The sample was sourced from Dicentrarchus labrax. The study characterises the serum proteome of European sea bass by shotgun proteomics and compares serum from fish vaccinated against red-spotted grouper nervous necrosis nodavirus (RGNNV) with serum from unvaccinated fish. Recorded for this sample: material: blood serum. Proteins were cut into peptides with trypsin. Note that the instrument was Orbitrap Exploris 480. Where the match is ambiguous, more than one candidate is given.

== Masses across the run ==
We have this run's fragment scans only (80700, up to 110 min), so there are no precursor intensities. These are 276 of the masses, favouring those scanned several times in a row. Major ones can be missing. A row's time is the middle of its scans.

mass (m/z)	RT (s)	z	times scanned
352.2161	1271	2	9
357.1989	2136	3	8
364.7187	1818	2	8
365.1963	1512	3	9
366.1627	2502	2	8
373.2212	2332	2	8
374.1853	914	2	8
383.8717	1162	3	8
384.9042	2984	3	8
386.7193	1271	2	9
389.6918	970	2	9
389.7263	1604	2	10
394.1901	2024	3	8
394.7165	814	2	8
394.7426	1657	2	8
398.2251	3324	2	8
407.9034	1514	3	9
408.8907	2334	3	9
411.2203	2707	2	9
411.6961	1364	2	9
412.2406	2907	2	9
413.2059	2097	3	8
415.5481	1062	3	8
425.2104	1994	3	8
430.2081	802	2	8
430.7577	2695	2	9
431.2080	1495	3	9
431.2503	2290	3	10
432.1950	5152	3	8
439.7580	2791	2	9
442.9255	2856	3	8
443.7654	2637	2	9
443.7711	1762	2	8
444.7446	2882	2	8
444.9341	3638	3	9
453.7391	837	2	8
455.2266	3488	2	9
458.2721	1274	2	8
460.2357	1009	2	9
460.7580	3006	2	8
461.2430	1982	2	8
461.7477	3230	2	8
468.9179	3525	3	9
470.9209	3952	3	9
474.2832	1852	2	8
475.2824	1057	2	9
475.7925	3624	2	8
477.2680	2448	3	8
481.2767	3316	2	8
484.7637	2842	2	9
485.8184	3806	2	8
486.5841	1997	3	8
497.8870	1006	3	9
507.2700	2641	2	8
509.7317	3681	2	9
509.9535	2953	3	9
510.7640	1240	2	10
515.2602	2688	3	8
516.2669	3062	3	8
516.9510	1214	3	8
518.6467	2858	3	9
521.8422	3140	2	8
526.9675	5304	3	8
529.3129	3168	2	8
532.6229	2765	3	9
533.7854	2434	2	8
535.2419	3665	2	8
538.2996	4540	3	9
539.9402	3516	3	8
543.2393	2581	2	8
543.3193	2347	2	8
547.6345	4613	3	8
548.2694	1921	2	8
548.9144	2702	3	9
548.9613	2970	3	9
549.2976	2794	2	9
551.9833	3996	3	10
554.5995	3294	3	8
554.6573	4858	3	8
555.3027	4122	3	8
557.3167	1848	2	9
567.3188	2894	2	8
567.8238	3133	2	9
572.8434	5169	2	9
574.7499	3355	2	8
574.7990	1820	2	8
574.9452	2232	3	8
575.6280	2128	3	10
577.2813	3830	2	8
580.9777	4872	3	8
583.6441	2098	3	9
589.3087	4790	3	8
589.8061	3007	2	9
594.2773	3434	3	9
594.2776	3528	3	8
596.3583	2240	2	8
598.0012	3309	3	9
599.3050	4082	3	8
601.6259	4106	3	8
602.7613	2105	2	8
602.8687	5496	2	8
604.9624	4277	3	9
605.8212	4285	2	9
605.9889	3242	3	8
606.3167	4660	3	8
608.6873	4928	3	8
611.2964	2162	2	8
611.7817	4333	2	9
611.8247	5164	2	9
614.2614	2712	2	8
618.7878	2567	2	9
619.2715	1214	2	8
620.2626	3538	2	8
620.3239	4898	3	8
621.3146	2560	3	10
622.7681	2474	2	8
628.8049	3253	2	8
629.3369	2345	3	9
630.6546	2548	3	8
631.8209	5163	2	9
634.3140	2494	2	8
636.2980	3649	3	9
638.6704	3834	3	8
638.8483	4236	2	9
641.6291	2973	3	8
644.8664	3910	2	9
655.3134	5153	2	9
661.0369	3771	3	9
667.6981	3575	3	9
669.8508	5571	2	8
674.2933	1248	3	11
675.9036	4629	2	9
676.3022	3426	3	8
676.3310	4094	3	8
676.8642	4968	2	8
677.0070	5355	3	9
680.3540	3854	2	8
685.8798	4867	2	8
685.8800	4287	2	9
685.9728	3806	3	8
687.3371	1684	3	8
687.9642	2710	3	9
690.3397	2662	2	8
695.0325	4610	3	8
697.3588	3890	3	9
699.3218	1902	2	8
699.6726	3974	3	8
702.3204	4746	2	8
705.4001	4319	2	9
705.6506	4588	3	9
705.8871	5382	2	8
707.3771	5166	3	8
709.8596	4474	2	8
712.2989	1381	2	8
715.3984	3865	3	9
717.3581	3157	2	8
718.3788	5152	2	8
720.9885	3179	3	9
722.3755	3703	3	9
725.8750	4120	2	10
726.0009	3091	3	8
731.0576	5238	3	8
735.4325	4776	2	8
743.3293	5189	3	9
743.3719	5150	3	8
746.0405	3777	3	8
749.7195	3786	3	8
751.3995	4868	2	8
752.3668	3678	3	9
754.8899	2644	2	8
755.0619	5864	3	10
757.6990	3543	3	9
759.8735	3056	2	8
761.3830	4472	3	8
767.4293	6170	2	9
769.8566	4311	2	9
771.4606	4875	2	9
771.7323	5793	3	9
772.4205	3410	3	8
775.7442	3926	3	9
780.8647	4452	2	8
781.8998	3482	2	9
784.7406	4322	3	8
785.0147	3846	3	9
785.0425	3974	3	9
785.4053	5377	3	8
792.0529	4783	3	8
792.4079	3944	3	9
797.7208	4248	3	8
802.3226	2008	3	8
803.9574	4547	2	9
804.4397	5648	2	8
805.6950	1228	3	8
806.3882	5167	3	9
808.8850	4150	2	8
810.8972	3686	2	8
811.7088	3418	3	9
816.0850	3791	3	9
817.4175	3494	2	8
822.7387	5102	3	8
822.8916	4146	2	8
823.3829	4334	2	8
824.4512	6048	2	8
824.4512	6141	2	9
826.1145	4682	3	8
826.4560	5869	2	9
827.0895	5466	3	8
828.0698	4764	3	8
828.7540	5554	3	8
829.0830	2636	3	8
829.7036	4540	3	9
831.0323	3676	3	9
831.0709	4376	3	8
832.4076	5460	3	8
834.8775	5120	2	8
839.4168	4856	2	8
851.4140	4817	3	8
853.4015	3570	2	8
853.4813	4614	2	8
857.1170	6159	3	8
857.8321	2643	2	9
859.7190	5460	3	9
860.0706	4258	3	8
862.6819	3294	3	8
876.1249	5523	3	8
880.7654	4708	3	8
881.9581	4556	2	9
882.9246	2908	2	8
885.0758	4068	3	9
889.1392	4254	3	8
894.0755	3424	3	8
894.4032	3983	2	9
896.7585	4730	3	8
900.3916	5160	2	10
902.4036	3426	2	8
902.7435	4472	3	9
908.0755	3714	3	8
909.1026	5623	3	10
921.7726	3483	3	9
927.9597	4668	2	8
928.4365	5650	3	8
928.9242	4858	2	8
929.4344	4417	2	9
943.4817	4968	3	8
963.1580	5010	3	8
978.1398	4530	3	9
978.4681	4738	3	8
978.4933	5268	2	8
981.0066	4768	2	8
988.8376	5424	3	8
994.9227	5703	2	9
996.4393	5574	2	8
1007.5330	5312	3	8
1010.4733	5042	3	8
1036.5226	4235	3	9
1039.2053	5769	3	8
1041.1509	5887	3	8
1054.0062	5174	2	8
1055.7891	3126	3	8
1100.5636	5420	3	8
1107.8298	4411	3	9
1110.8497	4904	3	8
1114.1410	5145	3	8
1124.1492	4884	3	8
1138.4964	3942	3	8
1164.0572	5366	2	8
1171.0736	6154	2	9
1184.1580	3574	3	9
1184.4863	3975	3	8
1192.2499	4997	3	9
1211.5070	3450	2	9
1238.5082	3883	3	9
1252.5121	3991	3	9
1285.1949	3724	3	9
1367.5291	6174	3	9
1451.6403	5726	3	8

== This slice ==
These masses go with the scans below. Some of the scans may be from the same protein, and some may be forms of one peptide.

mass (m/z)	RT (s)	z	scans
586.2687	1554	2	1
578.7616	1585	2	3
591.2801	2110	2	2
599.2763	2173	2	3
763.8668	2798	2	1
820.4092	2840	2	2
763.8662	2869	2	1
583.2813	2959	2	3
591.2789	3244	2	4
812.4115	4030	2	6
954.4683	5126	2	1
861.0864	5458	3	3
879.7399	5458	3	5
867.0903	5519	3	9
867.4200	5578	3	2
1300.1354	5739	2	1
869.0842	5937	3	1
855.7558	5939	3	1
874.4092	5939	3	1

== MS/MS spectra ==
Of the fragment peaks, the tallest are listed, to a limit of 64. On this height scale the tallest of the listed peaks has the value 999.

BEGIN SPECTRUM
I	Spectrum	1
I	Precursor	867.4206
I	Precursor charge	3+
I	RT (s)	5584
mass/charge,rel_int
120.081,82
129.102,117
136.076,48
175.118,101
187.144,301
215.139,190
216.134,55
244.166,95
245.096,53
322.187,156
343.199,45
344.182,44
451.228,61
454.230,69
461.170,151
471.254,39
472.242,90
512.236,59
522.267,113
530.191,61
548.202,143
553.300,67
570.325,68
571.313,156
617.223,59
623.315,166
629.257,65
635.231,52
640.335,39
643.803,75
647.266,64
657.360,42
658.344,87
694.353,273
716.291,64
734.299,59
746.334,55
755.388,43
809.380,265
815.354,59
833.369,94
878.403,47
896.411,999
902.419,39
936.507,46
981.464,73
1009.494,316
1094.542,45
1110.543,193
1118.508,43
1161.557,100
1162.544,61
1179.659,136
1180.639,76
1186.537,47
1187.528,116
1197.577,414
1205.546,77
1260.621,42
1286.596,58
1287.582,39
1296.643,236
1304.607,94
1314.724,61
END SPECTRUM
Call: TLQ[+0.9840]GAVSPM[+15.9949]TDSVVSTISDATAEFR - fairly high
Ions assigned: y1 175.118; y2 322.187; y3 451.228; y4 522.267; y5 623.315; y6 694.353; y7 809.380; y8 896.411; y9 1009.494; y10 1110.543; y11 1197.577; y12 1296.643; b2 215.139; b3 344.182; b5 472.242; b6 571.313; b7 658.344; b8 755.388; b11 1118.508; b12 1205.546; b13 1304.607; y8-H2O 878.403; b5-H2O 454.230; b6-H2O 553.300; b7-H2O 640.335; b12-H2O 1187.528; b13-H2O 1286.596; b13-NH3 1287.582; a2 187.144; internal PM[+15.9949] 245.096; internal PM[+15.9949]TD 461.170; internal PM[+15.9949]TDS 548.202; imm(F) 120.081

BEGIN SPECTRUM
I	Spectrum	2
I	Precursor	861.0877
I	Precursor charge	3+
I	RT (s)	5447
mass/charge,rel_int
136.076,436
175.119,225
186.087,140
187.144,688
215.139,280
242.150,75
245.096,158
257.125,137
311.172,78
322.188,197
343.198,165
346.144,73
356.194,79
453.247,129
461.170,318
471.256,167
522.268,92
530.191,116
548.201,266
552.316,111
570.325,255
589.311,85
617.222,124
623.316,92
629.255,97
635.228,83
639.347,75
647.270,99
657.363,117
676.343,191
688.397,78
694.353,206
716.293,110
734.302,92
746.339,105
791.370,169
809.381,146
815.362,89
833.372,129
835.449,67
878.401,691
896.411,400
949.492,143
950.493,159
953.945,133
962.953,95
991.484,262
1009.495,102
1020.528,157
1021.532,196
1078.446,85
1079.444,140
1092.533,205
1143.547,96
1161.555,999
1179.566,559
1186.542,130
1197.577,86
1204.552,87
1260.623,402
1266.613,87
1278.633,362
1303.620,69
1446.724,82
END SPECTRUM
Call: unassigned

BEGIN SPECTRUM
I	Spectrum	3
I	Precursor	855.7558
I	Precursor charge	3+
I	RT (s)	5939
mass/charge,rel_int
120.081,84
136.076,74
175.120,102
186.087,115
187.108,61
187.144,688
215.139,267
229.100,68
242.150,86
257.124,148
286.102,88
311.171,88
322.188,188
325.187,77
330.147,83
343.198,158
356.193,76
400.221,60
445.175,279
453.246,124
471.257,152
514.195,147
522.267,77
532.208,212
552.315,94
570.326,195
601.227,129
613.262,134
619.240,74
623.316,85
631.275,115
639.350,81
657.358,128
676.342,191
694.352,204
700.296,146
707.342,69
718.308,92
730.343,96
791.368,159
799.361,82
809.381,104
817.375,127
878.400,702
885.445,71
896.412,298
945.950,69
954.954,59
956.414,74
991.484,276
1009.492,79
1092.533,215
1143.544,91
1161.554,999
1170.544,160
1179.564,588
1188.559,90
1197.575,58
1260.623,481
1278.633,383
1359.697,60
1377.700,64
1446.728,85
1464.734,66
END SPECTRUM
Call: no reliable match

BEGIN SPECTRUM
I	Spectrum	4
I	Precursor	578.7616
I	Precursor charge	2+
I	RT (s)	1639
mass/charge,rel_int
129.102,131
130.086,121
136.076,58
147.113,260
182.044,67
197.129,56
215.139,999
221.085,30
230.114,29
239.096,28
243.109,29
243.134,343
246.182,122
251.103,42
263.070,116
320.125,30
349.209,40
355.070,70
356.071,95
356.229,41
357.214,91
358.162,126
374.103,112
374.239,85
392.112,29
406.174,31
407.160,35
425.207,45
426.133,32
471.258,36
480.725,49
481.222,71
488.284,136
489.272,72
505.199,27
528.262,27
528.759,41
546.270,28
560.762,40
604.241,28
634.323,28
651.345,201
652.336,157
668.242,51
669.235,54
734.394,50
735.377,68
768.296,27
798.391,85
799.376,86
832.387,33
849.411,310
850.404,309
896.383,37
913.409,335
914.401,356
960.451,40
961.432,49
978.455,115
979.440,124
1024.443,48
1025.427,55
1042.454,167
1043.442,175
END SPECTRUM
Call: LEDM[+15.9949]YN[+0.9840]QVK - fairly high
Ions assigned: y1 147.113; y2 246.182; y3 374.239; y4 489.272; y5 652.336; y6 799.376; y7 914.401; y8 1043.442; b2 243.134; b3 358.162; b4 505.199; y1-H2O 129.102; y1-NH3 130.086; y3-H2O 356.229; y3-NH3 357.214; y4-H2O 471.258; y7-CH4SO 850.404; y7-H2O 896.383; y8-CH4SO 979.440; y8-H2O 1025.427; a2 215.139; internal DM[+15.9949] 263.070; internal EDM[+15.9949]-H2O 374.103; internal EDM[+15.9949] 392.112; internal YN[+0.9840]Q 407.160; internal DM[+15.9949]Y 426.133; imm(Y) 136.076

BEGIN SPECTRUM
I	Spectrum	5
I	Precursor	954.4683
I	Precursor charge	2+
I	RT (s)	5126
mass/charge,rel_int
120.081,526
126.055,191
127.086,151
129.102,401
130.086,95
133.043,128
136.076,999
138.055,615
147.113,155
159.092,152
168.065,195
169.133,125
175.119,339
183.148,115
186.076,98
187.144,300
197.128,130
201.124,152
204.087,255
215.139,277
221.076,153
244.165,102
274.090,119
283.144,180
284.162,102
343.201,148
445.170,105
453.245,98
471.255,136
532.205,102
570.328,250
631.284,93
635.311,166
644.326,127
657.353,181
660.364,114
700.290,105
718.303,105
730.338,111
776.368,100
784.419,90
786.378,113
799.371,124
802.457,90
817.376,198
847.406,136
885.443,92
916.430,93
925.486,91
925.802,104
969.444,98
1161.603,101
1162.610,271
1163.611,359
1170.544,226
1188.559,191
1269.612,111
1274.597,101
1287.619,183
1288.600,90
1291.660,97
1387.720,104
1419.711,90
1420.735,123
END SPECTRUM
Call: TLQGAVSPMTDSVVSTISD - high
Ions assigned: y2 221.076; b2 215.139; b3 343.201; b5 471.255; b6 570.328; b7 657.353; b9 885.443; b12 1188.559; b13 1287.619; b2-H2O 197.128; b5-H2O 453.245; b12-H2O 1170.544; b13-H2O 1269.612; a2 187.144; internal VSP 284.162; internal PMTDS 532.205

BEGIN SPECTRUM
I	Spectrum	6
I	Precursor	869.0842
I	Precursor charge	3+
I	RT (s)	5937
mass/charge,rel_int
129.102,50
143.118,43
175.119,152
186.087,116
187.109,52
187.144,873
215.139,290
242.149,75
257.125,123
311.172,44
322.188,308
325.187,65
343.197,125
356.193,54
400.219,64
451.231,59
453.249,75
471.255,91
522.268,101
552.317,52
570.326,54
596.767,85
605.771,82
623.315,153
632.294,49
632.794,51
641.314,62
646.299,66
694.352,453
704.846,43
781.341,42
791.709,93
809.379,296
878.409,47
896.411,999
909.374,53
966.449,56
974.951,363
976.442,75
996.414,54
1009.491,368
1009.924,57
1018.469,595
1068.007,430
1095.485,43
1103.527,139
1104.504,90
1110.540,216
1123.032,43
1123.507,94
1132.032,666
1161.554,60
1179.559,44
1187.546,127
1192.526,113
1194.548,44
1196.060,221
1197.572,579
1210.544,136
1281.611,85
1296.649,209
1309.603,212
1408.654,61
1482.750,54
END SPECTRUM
Against scan 5, this peptide measures about 697.31 Da heavier. Recurring here: scan 5's b2, b3, b5 and b6.
Call: TLQGAVSPMTDSVVSTISDATAEFR with a sodium ion in place of a proton (+21.982 Da) (unlocalised) - fairly high
Ions assigned: y1 175.119; y2 322.188; y3 451.231; y4 522.268; y5 623.315; y6 694.352; y7 809.379; y8 896.411; y9 1009.491; y10 1110.540; y11 1197.572; y12 1296.649; y14 1482.750; y18++ 974.951; y19++ 1018.469; y20++ 1068.007; y21++ 1103.527; y22++ 1132.032; y23++ 1196.060; b2 215.139; b3 343.197; b4 400.219; b5 471.255; b6 570.326; b11 1123.507; b12 1210.544; b13 1309.603; y8-H2O 878.409; y11-H2O 1179.559; y22-H2O++ 1123.032; y23-NH3++ 1187.546; b3-H2O 325.187; b5-H2O 453.249; b6-H2O 552.317; b12-H2O 1192.526; a2 187.144; a13 1281.611; internal QG 186.087; internal VS 187.109; internal LQ 242.149; internal QGA 257.125; internal QGAV 356.193

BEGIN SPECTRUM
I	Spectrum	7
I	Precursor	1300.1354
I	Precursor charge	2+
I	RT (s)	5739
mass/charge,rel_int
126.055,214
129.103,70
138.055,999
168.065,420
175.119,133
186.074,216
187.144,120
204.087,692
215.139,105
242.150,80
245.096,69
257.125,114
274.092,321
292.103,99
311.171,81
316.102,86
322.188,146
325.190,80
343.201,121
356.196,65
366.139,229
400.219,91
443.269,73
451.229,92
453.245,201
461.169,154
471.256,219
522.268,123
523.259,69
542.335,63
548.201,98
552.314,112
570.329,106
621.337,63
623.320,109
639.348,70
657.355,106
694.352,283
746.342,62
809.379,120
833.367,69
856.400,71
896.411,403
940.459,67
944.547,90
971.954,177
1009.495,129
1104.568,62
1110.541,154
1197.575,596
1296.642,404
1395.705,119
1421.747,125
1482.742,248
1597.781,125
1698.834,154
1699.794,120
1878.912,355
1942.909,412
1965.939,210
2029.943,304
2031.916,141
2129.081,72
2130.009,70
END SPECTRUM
Compared with scan 1, this peptide measures about 0.98 Da lighter. Shared peaks include that scan's y5, y6, y7, y8, y9, y10, y11 and y12. Moved by the same mass: scan 1's b3 to 343.201, b5 to 471.256, b6 to 570.329, b7 to 657.355.
Call: TLQGAVSPM[+15.9949]TDSVVSTISDATAEFR - high
Ions assigned: y1 175.119; y2 322.188; y3 451.229; y4 522.268; y5 623.320; y6 694.352; y7 809.379; y8 896.411; y9 1009.495; y10 1110.541; y11 1197.575; y12 1296.642; y13 1395.705; y14 1482.742; y15 1597.781; y16 1698.834; y18 1942.909; y18++ 971.954; y19 2029.943; b2 215.139; b3 343.201; b4 400.219; b5 471.256; b6 570.329; b7 657.355; y18-CH4SO 1878.912; y19-CH4SO 1965.939; b3-H2O 325.190; b5-H2O 453.245; b6-H2O 552.314; b7-H2O 639.348; a2 187.144; internal LQ 242.150; internal PM[+15.9949] 245.096; internal QGA 257.125; internal QGAV 356.196; internal PM[+15.9949]TD 461.169; internal PM[+15.9949]TDS 548.201

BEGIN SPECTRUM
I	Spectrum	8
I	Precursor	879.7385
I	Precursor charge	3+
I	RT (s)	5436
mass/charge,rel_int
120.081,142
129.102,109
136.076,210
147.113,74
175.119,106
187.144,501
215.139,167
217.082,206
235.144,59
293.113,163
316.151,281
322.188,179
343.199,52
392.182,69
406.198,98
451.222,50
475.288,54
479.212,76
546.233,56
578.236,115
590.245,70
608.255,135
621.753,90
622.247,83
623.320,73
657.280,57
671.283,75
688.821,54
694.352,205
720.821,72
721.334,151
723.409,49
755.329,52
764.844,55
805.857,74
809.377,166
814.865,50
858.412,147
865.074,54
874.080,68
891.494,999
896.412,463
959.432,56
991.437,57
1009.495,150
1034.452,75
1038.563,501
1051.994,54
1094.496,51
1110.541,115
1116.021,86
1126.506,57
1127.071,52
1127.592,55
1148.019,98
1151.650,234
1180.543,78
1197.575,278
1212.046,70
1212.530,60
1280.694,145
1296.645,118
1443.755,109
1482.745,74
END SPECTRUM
Against scan 7, the neutral mass is about 37.94 Da heavier. Recurring here: that scan's y6, y7, y8, y9, y10, y11, y12 and y14.
Call: TLQGAVSPM[+15.9949]TDSVVSTISDATAEFR with a calcium ion in place of two protons (+37.947 Da) (unlocalised) - fairly high
Ions assigned: y1 175.119; y2 322.188; y5 623.320; y6 694.352; y7 809.377; y8 896.412; y9 1009.495; y10 1110.541; y11 1197.575; y12 1296.645; y14 1482.745; y19++ 1034.452; y22++ 1148.019; y23++ 1212.046; b2 215.139; b3 343.199; y11-NH3 1180.543; a2 187.144; prec-CH4SO+++ 858.412; internal ISD 316.151; imm(F) 120.081

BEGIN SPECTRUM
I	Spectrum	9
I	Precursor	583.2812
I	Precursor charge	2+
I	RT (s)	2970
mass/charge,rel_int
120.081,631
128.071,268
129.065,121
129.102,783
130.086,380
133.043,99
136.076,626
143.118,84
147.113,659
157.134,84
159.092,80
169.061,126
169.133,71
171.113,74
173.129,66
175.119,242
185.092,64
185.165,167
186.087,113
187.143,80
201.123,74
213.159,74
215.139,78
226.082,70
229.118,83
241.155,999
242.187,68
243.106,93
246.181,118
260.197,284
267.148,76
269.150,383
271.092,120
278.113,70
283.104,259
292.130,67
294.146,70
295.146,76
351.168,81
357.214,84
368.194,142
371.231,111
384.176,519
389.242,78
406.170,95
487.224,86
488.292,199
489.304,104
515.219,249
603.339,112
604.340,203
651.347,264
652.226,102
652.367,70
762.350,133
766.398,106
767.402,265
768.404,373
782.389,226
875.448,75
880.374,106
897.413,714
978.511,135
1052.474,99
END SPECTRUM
Call: [+26.0157]-LEDMYNQVK - medium
Ions assigned: y1 147.113; y2 246.181; y5 651.347; y6 782.389; y7 897.413; b2 269.150; b3 384.176; b4 515.219; y1-H2O 129.102; y1-NH3 130.086; y3-NH3 357.214; a2 241.155; a4 487.224; internal YN 278.113; internal YNQ 406.170; imm(Y) 136.076

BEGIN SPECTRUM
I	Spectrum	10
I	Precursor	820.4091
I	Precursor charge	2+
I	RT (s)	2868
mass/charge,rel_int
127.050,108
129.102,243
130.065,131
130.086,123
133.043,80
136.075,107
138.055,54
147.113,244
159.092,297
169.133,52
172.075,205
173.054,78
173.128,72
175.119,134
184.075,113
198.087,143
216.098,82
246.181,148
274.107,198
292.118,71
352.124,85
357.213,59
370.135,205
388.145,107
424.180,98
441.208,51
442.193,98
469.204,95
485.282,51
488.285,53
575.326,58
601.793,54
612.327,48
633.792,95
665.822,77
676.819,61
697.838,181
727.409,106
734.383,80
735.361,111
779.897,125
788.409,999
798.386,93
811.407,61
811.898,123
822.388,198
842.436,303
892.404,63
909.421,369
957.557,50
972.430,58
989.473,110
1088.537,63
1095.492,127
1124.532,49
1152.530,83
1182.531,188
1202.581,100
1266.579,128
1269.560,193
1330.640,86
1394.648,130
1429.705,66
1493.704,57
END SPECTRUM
Call: LSQRLEDM[+15.9949]YNQVK - high
Ions assigned: y1 147.113; y2 246.181; y4 488.285; y6 798.386; b4 485.282; b6 727.409; b7 842.436; b8 989.473; b9 1152.530; b10 1266.579; b10++ 633.792; b11 1394.648; b12 1493.704; y1-H2O 129.102; y1-NH3 130.086; y3-NH3 357.213; y6-CH4SO 734.383; b9-CH4SO 1088.537; b10-CH4SO 1202.581; b11-CH4SO 1330.640; b12-CH4SO 1429.705; a2 173.128; prec-CH4SO++ 788.409; prec-H2O++ 811.407; prec-NH3++ 811.898; imm(Y) 136.075

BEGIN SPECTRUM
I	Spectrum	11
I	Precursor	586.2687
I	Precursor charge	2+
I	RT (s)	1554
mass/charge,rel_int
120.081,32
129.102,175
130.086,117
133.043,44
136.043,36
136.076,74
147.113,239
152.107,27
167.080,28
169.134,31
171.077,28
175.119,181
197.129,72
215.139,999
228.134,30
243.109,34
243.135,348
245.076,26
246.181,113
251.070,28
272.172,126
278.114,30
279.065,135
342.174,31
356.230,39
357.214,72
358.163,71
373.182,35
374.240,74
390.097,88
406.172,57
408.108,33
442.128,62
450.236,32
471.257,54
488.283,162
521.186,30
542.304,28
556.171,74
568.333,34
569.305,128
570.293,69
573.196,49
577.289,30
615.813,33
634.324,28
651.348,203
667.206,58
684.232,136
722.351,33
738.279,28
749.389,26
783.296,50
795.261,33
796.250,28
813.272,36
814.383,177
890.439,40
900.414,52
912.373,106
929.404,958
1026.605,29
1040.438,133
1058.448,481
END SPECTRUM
Compared with scan 4, the neutral mass is about 15.01 Da heavier. Recurring here: scan 4's b2, b3, y1, y2 and y3. Moved by the same mass: that scan's y6 to 814.383, y7 to 929.404, y8 to 1058.448.
Call: LEDM[+31.9898]YNQVK - fairly high
Ions assigned: y1 147.113; y2 246.181; y3 374.240; y4 488.283; y5 651.348; y6 814.383; y7 929.404; y8 1058.448; b2 243.135; b3 358.163; b4 521.186; y1-H2O 129.102; y1-NH3 130.086; y3-H2O 356.230; y3-NH3 357.214; y4-NH3 471.257; y5-NH3 634.324; y7-NH3 912.373; y8-H2O 1040.438; a2 215.139; internal QV 228.134; internal NQ 243.109; internal ED 245.076; internal DM[+31.9898]-CO 251.070; internal YN 278.114; internal DM[+31.9898] 279.065; internal EDM[+31.9898]-H2O 390.097; internal YNQ 406.172; internal EDM[+31.9898] 408.108; internal DM[+31.9898]Y 442.128; internal DM[+31.9898]YN 556.171; imm(Y) 136.076

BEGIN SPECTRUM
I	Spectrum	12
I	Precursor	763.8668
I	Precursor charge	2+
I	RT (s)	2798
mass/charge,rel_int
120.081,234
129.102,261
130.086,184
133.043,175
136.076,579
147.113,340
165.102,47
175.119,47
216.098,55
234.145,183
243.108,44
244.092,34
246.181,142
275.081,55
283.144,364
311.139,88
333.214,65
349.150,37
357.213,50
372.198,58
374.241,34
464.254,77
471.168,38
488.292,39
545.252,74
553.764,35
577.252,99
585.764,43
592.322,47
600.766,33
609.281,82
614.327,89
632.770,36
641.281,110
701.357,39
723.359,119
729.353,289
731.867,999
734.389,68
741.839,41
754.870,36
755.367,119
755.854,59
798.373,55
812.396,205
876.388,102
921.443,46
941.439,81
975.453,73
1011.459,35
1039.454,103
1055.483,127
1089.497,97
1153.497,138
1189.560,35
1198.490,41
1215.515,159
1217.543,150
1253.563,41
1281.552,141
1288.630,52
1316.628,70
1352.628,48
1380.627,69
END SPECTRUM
Against scan 10, the neutral mass is about 113.08 Da lighter. The peaks in common include scan 10's y1 and y2. Moved by the same mass: scan 10's b4 to 372.198 (b3 here), b6 to 614.327 (b5 here), b7 to 729.353 (b6 here), b8 to 876.388 (b7 here), b9 to 1039.454 (b8 here).
Call: SQRLEDM[+15.9949]YNQVK - high
Ions assigned: y1 147.113; y2 246.181; y3 374.241; b2 216.098; b3 372.198; b5 614.327; b6 729.353; b7 876.388; b8 1039.454; b9 1153.497; b9++ 577.252; b10 1281.552; b10++ 641.281; b11 1380.627; y1-H2O 129.102; y1-NH3 130.086; y3-NH3 357.213; y6-CH4SO 734.389; b7-CH4SO 812.396; b8-CH4SO 975.453; b9-CH4SO 1089.497; b10-NH3++ 632.770; b11-CH4SO 1316.628; a6 701.357; a8 1011.459; a10 1253.563; a11 1352.628; prec-CH4SO++ 731.867; prec-H2O++ 754.870; imm(Y) 136.076

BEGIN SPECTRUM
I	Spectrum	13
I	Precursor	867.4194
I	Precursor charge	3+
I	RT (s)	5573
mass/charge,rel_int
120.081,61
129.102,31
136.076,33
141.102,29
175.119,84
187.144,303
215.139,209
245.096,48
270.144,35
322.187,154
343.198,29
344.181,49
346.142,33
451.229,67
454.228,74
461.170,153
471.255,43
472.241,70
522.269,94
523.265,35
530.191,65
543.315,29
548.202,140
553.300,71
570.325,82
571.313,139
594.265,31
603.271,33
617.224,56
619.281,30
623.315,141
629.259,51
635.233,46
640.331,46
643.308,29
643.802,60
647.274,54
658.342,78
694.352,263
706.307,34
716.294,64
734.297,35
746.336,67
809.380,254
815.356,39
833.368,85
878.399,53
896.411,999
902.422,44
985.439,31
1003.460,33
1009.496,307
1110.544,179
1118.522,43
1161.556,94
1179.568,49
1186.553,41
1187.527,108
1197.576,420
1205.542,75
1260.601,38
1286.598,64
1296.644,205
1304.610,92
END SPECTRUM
The same precursor as scan 1 and at about the same time. Shared peaks include scan 1's y5, y6, y7, y8, y9, y10, y11 and y12.
Call: TLQ[+0.9840]GAVSPM[+15.9949]TDSVVSTISDATAEFR - fairly high
Ions assigned: y1 175.119; y2 322.187; y3 451.229; y4 522.269; y5 623.315; y6 694.352; y7 809.380; y8 896.411; y9 1009.496; y10 1110.544; y11 1197.576; y12 1296.644; b2 215.139; b3 344.181; b5 472.241; b6 571.313; b7 658.342; b9 902.422; b12 1205.542; b13 1304.610; y8-H2O 878.399; y11-H2O 1179.568; b5-H2O 454.228; b6-H2O 553.300; b7-H2O 640.331; b12-H2O 1187.527; b13-H2O 1286.598; a2 187.144; a6 543.315; internal PM[+15.9949] 245.096; internal PM[+15.9949]T 346.142; internal PM[+15.9949]TD 461.170; internal PM[+15.9949]TDS 548.202; internal PM[+15.9949]TDSV 647.274; imm(F) 120.081

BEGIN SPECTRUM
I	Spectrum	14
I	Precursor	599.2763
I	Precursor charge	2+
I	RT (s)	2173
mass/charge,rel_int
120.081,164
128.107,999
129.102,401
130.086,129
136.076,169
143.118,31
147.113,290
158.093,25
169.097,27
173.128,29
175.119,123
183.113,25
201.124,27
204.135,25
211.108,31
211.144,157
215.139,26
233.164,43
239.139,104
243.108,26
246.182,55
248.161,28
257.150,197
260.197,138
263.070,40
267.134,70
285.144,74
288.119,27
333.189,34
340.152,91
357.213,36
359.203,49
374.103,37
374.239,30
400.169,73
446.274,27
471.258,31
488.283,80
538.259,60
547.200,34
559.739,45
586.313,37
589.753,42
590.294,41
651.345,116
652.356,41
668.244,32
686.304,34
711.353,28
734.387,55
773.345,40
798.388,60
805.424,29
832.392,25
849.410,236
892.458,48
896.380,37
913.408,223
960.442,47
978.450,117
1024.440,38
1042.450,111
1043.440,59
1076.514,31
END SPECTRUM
Relative to scan 4, the neutral mass is about 41.03 Da heavier. The peaks in common include scan 4's y1, y2 and y3.
Call: [+42.0106]-LEDM[+15.9949]YNQVK - fairly high
Ions assigned: y1 147.113; y2 246.182; y3 374.239; y4 488.283; y5 651.345; y6 798.388; y7 913.408; y8 1042.450; b2 285.144; b3 400.169; b4 547.200; y1-H2O 129.102; y1-NH3 130.086; y3-NH3 357.213; y4-NH3 471.258; y6-CH4SO 734.387; y7-CH4SO 849.410; y7-NH3 896.380; y8-CH4SO 978.450; y8-H2O 1024.440; b2-H2O 267.134; a1 128.107; a2 257.150; internal NQ 243.108; internal DM[+15.9949] 263.070; imm(Y) 136.076

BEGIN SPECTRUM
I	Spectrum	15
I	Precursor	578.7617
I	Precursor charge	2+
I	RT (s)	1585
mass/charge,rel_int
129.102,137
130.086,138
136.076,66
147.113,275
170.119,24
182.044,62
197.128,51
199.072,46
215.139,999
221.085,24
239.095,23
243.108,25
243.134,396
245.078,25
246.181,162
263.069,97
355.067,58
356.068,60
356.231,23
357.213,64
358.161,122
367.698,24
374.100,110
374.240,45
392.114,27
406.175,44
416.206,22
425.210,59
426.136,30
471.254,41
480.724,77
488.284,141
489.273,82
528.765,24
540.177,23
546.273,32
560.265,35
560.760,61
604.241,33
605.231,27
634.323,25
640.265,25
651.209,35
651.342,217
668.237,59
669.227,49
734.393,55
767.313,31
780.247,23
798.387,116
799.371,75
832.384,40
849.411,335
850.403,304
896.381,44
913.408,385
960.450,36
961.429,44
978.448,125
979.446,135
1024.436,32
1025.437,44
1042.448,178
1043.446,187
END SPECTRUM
Call: LEDM[+15.9949]YNQVK picked at isotope +1 - fairly high
Ions assigned: y1 147.113; y2 246.181; y3 374.240; y4 488.284; y5 651.342; y6 798.387; y7 913.408; y8 1042.448; b2 243.134; b3 358.161; y1-H2O 129.102; y1-NH3 130.086; y3-H2O 356.231; y3-NH3 357.213; y4-NH3 471.254; y5-NH3 634.323; y7-CH4SO 849.411; y7-NH3 896.381; y8-CH4SO 978.448; y8-H2O 1024.436; a2 215.139; prec-CH4SO++ 546.273; internal NQ 243.108; internal ED 245.078; internal DM[+15.9949] 263.069; internal EDM[+15.9949]-H2O 374.100; internal EDM[+15.9949] 392.114; internal YNQ 406.175; internal DM[+15.9949]Y 426.136; internal DM[+15.9949]YN 540.177; imm(Y) 136.076; y8-CH4SO M+1 979.446; y8-H2O M+1 1025.437; y8 M+1 1043.446

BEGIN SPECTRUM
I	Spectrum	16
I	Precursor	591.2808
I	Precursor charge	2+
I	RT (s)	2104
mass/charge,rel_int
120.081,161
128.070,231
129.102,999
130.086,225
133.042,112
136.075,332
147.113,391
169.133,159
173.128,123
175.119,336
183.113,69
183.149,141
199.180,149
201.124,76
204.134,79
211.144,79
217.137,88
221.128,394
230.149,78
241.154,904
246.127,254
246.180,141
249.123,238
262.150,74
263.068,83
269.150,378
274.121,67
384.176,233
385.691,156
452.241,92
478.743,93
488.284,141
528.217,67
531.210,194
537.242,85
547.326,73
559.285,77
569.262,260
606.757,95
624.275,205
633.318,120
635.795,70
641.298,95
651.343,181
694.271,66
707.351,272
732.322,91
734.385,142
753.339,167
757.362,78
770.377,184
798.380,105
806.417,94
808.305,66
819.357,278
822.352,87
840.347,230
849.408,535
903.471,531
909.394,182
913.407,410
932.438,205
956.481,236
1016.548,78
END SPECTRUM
Compared with scan 14, this peptide measures about 15.99 Da lighter. The peaks in common include that scan's y1, y2, y4, y5, y6 and y7. Shifted by that mass: scan 14's b2 to 269.150, b3 to 384.176, b4 to 531.210.
Call: [+26.0157]-LEDM[+15.9949]YNQVK - fairly high
Ions assigned: y1 147.113; y2 246.180; y4 488.284; y5 651.343; y6 798.380; y7 913.407; b2 269.150; b3 384.176; b4 531.210; b5 694.271; y1-H2O 129.102; y1-NH3 130.086; y6-CH4SO 734.385; y7-CH4SO 849.408; a2 241.154; imm(Y) 136.075

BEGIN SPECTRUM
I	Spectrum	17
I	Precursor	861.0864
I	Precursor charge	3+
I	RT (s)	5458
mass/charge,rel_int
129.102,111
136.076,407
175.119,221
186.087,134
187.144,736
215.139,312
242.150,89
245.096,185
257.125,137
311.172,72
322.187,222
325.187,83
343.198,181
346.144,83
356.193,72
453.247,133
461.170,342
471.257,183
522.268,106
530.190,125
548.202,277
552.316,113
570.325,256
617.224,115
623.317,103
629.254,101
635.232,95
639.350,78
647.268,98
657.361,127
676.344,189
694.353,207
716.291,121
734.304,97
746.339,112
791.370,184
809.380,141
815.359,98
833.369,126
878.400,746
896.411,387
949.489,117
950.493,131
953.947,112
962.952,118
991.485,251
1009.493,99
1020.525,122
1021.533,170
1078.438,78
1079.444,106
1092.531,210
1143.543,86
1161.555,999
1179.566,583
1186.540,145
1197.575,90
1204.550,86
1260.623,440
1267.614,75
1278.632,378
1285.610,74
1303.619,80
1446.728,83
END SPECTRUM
Call: not identified

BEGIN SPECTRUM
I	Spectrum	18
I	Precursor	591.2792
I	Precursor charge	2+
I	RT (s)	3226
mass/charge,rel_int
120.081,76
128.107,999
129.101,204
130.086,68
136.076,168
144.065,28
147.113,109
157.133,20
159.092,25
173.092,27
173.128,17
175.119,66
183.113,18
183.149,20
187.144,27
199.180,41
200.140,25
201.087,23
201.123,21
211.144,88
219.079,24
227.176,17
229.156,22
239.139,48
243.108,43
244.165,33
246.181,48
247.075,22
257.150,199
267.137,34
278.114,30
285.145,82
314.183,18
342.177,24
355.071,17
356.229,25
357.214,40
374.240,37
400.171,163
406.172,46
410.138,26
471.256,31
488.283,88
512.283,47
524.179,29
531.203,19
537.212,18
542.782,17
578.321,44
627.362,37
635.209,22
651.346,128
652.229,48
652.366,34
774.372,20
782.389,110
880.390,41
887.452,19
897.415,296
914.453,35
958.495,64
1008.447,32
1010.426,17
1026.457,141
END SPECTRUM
Relative to scan 14, the neutral mass is about 15.99 Da lighter. The peaks in common include that scan's b2, b3, y1, y2, y3, y4 and y5. Moved by the same mass: that scan's y6 to 782.389, y7 to 897.415, y8 to 1026.457.
Call: [+42.0106]-LEDMYNQVK - fairly high
Ions assigned: y1 147.113; y2 246.181; y3 374.240; y4 488.283; y5 651.346; y6 782.389; y7 897.415; y8 1026.457; b2 285.145; b3 400.171; y1-H2O 129.101; y1-NH3 130.086; y2-NH3 229.156; y3-H2O 356.229; y3-NH3 357.214; y4-NH3 471.256; y7-NH3 880.390; y8-H2O 1008.447; b2-H2O 267.137; a1 128.107; a2 257.150; internal DM-CO 219.079; internal NQ 243.108; internal DM 247.075; internal YN 278.114; internal NQV 342.177; internal YNQ 406.172; internal DMY 410.138; internal DMYN 524.179; internal MYNQ 537.212; imm(Y) 136.076

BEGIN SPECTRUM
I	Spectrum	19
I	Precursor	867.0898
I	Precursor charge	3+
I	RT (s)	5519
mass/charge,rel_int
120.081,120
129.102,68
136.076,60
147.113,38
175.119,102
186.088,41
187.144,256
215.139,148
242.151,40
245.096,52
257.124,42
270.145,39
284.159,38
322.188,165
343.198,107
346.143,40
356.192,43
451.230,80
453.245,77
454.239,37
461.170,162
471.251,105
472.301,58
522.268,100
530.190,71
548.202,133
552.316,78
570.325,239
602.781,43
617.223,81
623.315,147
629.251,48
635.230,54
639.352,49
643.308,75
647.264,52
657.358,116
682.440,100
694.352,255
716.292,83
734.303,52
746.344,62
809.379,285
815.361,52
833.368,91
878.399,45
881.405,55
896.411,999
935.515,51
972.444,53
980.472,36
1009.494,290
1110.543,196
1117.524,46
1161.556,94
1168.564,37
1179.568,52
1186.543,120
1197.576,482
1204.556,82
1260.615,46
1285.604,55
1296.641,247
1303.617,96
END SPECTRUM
The same neutral mass as scan 7, at another charge, but 4 min earlier. Shared peaks include that scan's y5, y6, y7, y8, y9, y10, y11 and y12.
Call: TLQGAVSPM[+15.9949]TDSVVSTISDATAEFR - high
Ions assigned: y1 175.119; y2 322.188; y3 451.230; y4 522.268; y5 623.315; y6 694.352; y7 809.379; y8 896.411; y9 1009.494; y10 1110.543; y11 1197.576; y12 1296.641; b2 215.139; b3 343.198; b6 570.325; b7 657.358; b11 1117.524; b12 1204.556; b13 1303.617; y8-H2O 878.399; y11-H2O 1179.568; b5-H2O 453.245; b6-H2O 552.316; b7-H2O 639.352; b12-H2O 1186.543; b13-H2O 1285.604; a2 187.144; internal QG 186.088; internal LQ 242.151; internal PM[+15.9949] 245.096; internal QGA 257.124; internal VSP 284.159; internal PM[+15.9949]T 346.143; internal QGAV 356.192; internal PM[+15.9949]TD 461.170; internal PM[+15.9949]TDS 548.202; imm(F) 120.081

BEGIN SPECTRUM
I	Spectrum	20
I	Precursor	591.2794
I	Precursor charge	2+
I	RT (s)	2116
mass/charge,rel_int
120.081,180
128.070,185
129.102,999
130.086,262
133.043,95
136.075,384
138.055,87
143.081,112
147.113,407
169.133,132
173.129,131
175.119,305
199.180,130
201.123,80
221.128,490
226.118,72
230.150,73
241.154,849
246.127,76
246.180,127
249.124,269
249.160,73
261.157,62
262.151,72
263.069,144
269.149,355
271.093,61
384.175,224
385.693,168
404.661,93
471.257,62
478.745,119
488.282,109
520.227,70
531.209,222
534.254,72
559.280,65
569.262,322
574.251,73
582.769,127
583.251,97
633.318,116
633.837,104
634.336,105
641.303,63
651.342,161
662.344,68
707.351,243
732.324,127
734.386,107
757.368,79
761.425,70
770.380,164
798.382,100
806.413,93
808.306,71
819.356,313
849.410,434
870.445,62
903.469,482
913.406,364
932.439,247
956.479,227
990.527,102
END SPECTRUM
Same precursor as scan 16 and at about the same time. Shared peaks include that scan's b3, b4, y1, y2, y4, y5, y6 and y7.
Call: [+26.0157]-LEDM[+15.9949]YNQVK - fairly high
Ions assigned: y1 147.113; y2 246.180; y4 488.282; y5 651.342; y6 798.382; y7 913.406; b2 269.149; b3 384.175; b4 531.209; y1-H2O 129.102; y1-NH3 130.086; y4-NH3 471.257; y6-CH4SO 734.386; y7-CH4SO 849.410; a2 241.154; prec-CH4SO++ 559.280; prec-NH3++ 582.769; imm(Y) 136.075

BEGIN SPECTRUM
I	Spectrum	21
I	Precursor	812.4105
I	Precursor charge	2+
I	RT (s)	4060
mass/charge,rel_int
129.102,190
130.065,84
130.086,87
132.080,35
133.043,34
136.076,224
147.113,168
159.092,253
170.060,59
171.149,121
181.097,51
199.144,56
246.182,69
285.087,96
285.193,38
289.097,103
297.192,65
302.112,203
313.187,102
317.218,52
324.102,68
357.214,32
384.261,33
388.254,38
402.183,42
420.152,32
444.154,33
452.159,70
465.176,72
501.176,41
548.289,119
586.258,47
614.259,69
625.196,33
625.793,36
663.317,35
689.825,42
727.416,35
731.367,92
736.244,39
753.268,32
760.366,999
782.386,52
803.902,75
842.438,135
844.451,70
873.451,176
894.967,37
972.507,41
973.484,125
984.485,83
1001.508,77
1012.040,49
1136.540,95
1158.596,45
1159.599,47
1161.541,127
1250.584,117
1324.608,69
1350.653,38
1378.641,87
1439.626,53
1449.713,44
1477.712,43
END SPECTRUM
Against scan 10, this peptide measures about 16.00 Da lighter. Recurring here: that scan's b6, b7, y1 and y2. Moved by the same mass, divided by the ion's charge: that scan's b8 to 973.484, b9 to 1136.540, b10 to 1250.584, b10++ to 625.793, b11 to 1378.641.
Call: LSQRLEDMYNQVK - high
Ions assigned: y1 147.113; y2 246.182; y6 782.386; b6 727.416; b7 842.438; b8 973.484; b9 1136.540; b10 1250.584; b10++ 625.793; b11 1378.641; b11++ 689.825; b12 1477.712; y1-H2O 129.102; y1-NH3 130.086; y3-NH3 357.214; a11 1350.653; a12 1449.713; prec-NH3++ 803.902; imm(Y) 136.076

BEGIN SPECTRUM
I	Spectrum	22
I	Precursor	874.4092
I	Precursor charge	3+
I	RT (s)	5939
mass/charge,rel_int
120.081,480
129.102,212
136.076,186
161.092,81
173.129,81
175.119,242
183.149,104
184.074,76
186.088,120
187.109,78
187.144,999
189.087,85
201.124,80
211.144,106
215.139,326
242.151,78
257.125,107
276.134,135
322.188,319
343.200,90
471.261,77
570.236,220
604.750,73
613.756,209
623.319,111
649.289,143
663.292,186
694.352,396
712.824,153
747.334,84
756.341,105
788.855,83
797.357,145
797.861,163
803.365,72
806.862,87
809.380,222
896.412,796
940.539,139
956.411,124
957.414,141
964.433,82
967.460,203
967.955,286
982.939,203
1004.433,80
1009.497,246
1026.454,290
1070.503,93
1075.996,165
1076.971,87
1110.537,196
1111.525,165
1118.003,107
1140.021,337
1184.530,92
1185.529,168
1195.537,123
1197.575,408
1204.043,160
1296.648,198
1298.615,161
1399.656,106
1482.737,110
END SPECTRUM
Compared with scan 6, the neutral mass is about 15.97 Da heavier. Recurring here: that scan's y6, y7, y8, y9, y10, y11, y12 and y14. Shifted by that mass, divided by the ion's charge: scan 6's y18++ to 982.939, y19++ to 1026.454, y20++ to 1075.996, y22++ to 1140.021, y23++ to 1204.043.
Call: TLQGAVSPMTDSVVSTISDATAEFR, carrying a potassium ion in place of a proton (+37.956 Da) at an undetermined site - fairly high
Ions assigned: y1 175.119; y2 322.188; y5 623.319; y6 694.352; y7 809.380; y8 896.412; y9 1009.497; y10 1110.537; y11 1197.575; y12 1296.648; y14 1482.737; y18++ 982.939; y19++ 1026.454; y20++ 1075.996; y22++ 1140.021; y23++ 1204.043; b2 215.139; b3 343.200; b5 471.261; y23-NH3++ 1195.537; a2 187.144; internal ST-CO 161.092; internal IS-CO 173.129; internal QG 186.088; internal VS 187.109; internal ST 189.087; internal IS 201.124; internal LQ 242.151; internal QGA 257.125; imm(F) 120.081

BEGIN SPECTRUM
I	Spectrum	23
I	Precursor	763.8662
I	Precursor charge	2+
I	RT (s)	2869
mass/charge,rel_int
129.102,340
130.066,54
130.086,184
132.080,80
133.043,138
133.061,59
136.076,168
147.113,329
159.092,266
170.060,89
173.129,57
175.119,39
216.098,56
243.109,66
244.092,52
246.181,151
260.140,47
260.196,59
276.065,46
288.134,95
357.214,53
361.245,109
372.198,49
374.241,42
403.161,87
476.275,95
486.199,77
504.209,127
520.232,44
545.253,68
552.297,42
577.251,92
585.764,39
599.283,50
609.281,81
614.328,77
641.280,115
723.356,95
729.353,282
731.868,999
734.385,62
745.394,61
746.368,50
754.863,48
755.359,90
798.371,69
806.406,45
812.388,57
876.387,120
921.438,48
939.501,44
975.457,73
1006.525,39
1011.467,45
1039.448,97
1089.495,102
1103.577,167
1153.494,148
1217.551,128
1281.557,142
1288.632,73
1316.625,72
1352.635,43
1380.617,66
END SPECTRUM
Same precursor as scan 12. Shared peaks include that scan's b9, b9++, b10, b10++, b11, y1, y2 and y3.
Call: SQRLEDM[+15.9949]YNQVK - high
Ions assigned: y1 147.113; y2 246.181; y3 374.241; y6 798.371; b2 216.098; b3 372.198; b5 614.328; b6 729.353; b7 876.387; b8 1039.448; b8++ 520.232; b9 1153.494; b9++ 577.251; b10 1281.557; b10++ 641.280; b11 1380.617; y1-H2O 129.102; y1-NH3 130.086; y3-NH3 357.214; y6-CH4SO 734.385; b7-CH4SO 812.388; b8-CH4SO 975.457; b9-CH4SO 1089.495; b10-CH4SO 1217.551; b11-CH4SO 1316.625; prec-CH4SO++ 731.868; prec-H2O++ 754.863; prec-NH3++ 755.359; imm(Y) 136.076

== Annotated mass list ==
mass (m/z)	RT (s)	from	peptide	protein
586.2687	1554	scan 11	LEDM[+31.9898]YNQVK	Apolipoprotein A-I (A0A8P4GDQ8)
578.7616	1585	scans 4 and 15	LEDM[+15.9949]YN[+0.9840]QVK	Apolipoprotein A-I (A0A8P4GDQ8)
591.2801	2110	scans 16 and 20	[+26.0157]-LEDM[+15.9949]YNQVK	Apolipoprotein A-I (A0A8P4GDQ8)
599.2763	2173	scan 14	[+42.0106]-LEDM[+15.9949]YNQVK	Apolipoprotein A-I (A0A8P4GDQ8)
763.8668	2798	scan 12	SQRLEDM[+15.9949]YNQVK	Apolipoprotein A-I (A0A8P4GDQ8)
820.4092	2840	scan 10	LSQRLEDM[+15.9949]YNQVK	Apolipoprotein A-I (A0A8P4GDQ8)
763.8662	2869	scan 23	SQRLEDM[+15.9949]YNQVK	Apolipoprotein A-I (A0A8P4GDQ8)
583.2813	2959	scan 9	[+26.0157]-LEDMYNQVK (uncertain)	Apolipoprotein A-I (A0A8P4GDQ8), if the peptide is right
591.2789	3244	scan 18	[+42.0106]-LEDMYNQVK	Apolipoprotein A-I (A0A8P4GDQ8)
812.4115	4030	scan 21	LSQRLEDMYNQVK	Apolipoprotein A-I (A0A8P4GDQ8)
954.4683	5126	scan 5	TLQGAVSPMTDSVVSTISD	Apolipoprotein A-I (A0A8P4GDQ8)
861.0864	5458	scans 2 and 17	unlabelled	-
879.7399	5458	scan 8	TLQGAVSPM[+15.9949]TDSVVSTISDATAEFR + a calcium ion in place of two protons (+37.947 Da) (site open)	Apolipoprotein A-I (A0A8P4GDQ8)
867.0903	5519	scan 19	TLQGAVSPM[+15.9949]TDSVVSTISDATAEFR	Apolipoprotein A-I (A0A8P4GDQ8)
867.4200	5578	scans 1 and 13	TLQ[+0.9840]GAVSPM[+15.9949]TDSVVSTISDATAEFR	Apolipoprotein A-I (A0A8P4GDQ8)
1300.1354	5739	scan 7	TLQGAVSPM[+15.9949]TDSVVSTISDATAEFR	Apolipoprotein A-I (A0A8P4GDQ8)
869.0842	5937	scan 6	TLQGAVSPMTDSVVSTISDATAEFR plus a sodium ion in place of a proton (+21.982 Da), site not determined	Apolipoprotein A-I (A0A8P4GDQ8)
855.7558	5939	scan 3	unlabelled	-
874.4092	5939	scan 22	TLQGAVSPMTDSVVSTISDATAEFR, carrying a potassium ion in place of a proton (+37.956 Da) at an undetermined site	Apolipoprotein A-I (A0A8P4GDQ8)

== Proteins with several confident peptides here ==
- Scans 1, 4, 5, 6, 7, 8, 10, 11, 12, 13, 14, 15, 16, 18, 19, 20, 21, 22 and 23: 5 peptides of Apolipoprotein A-I (LOC127362115, A0A8P4GDQ8). These scans cover residues 66-103 of its 263 residues. Scan 9 may belong here too.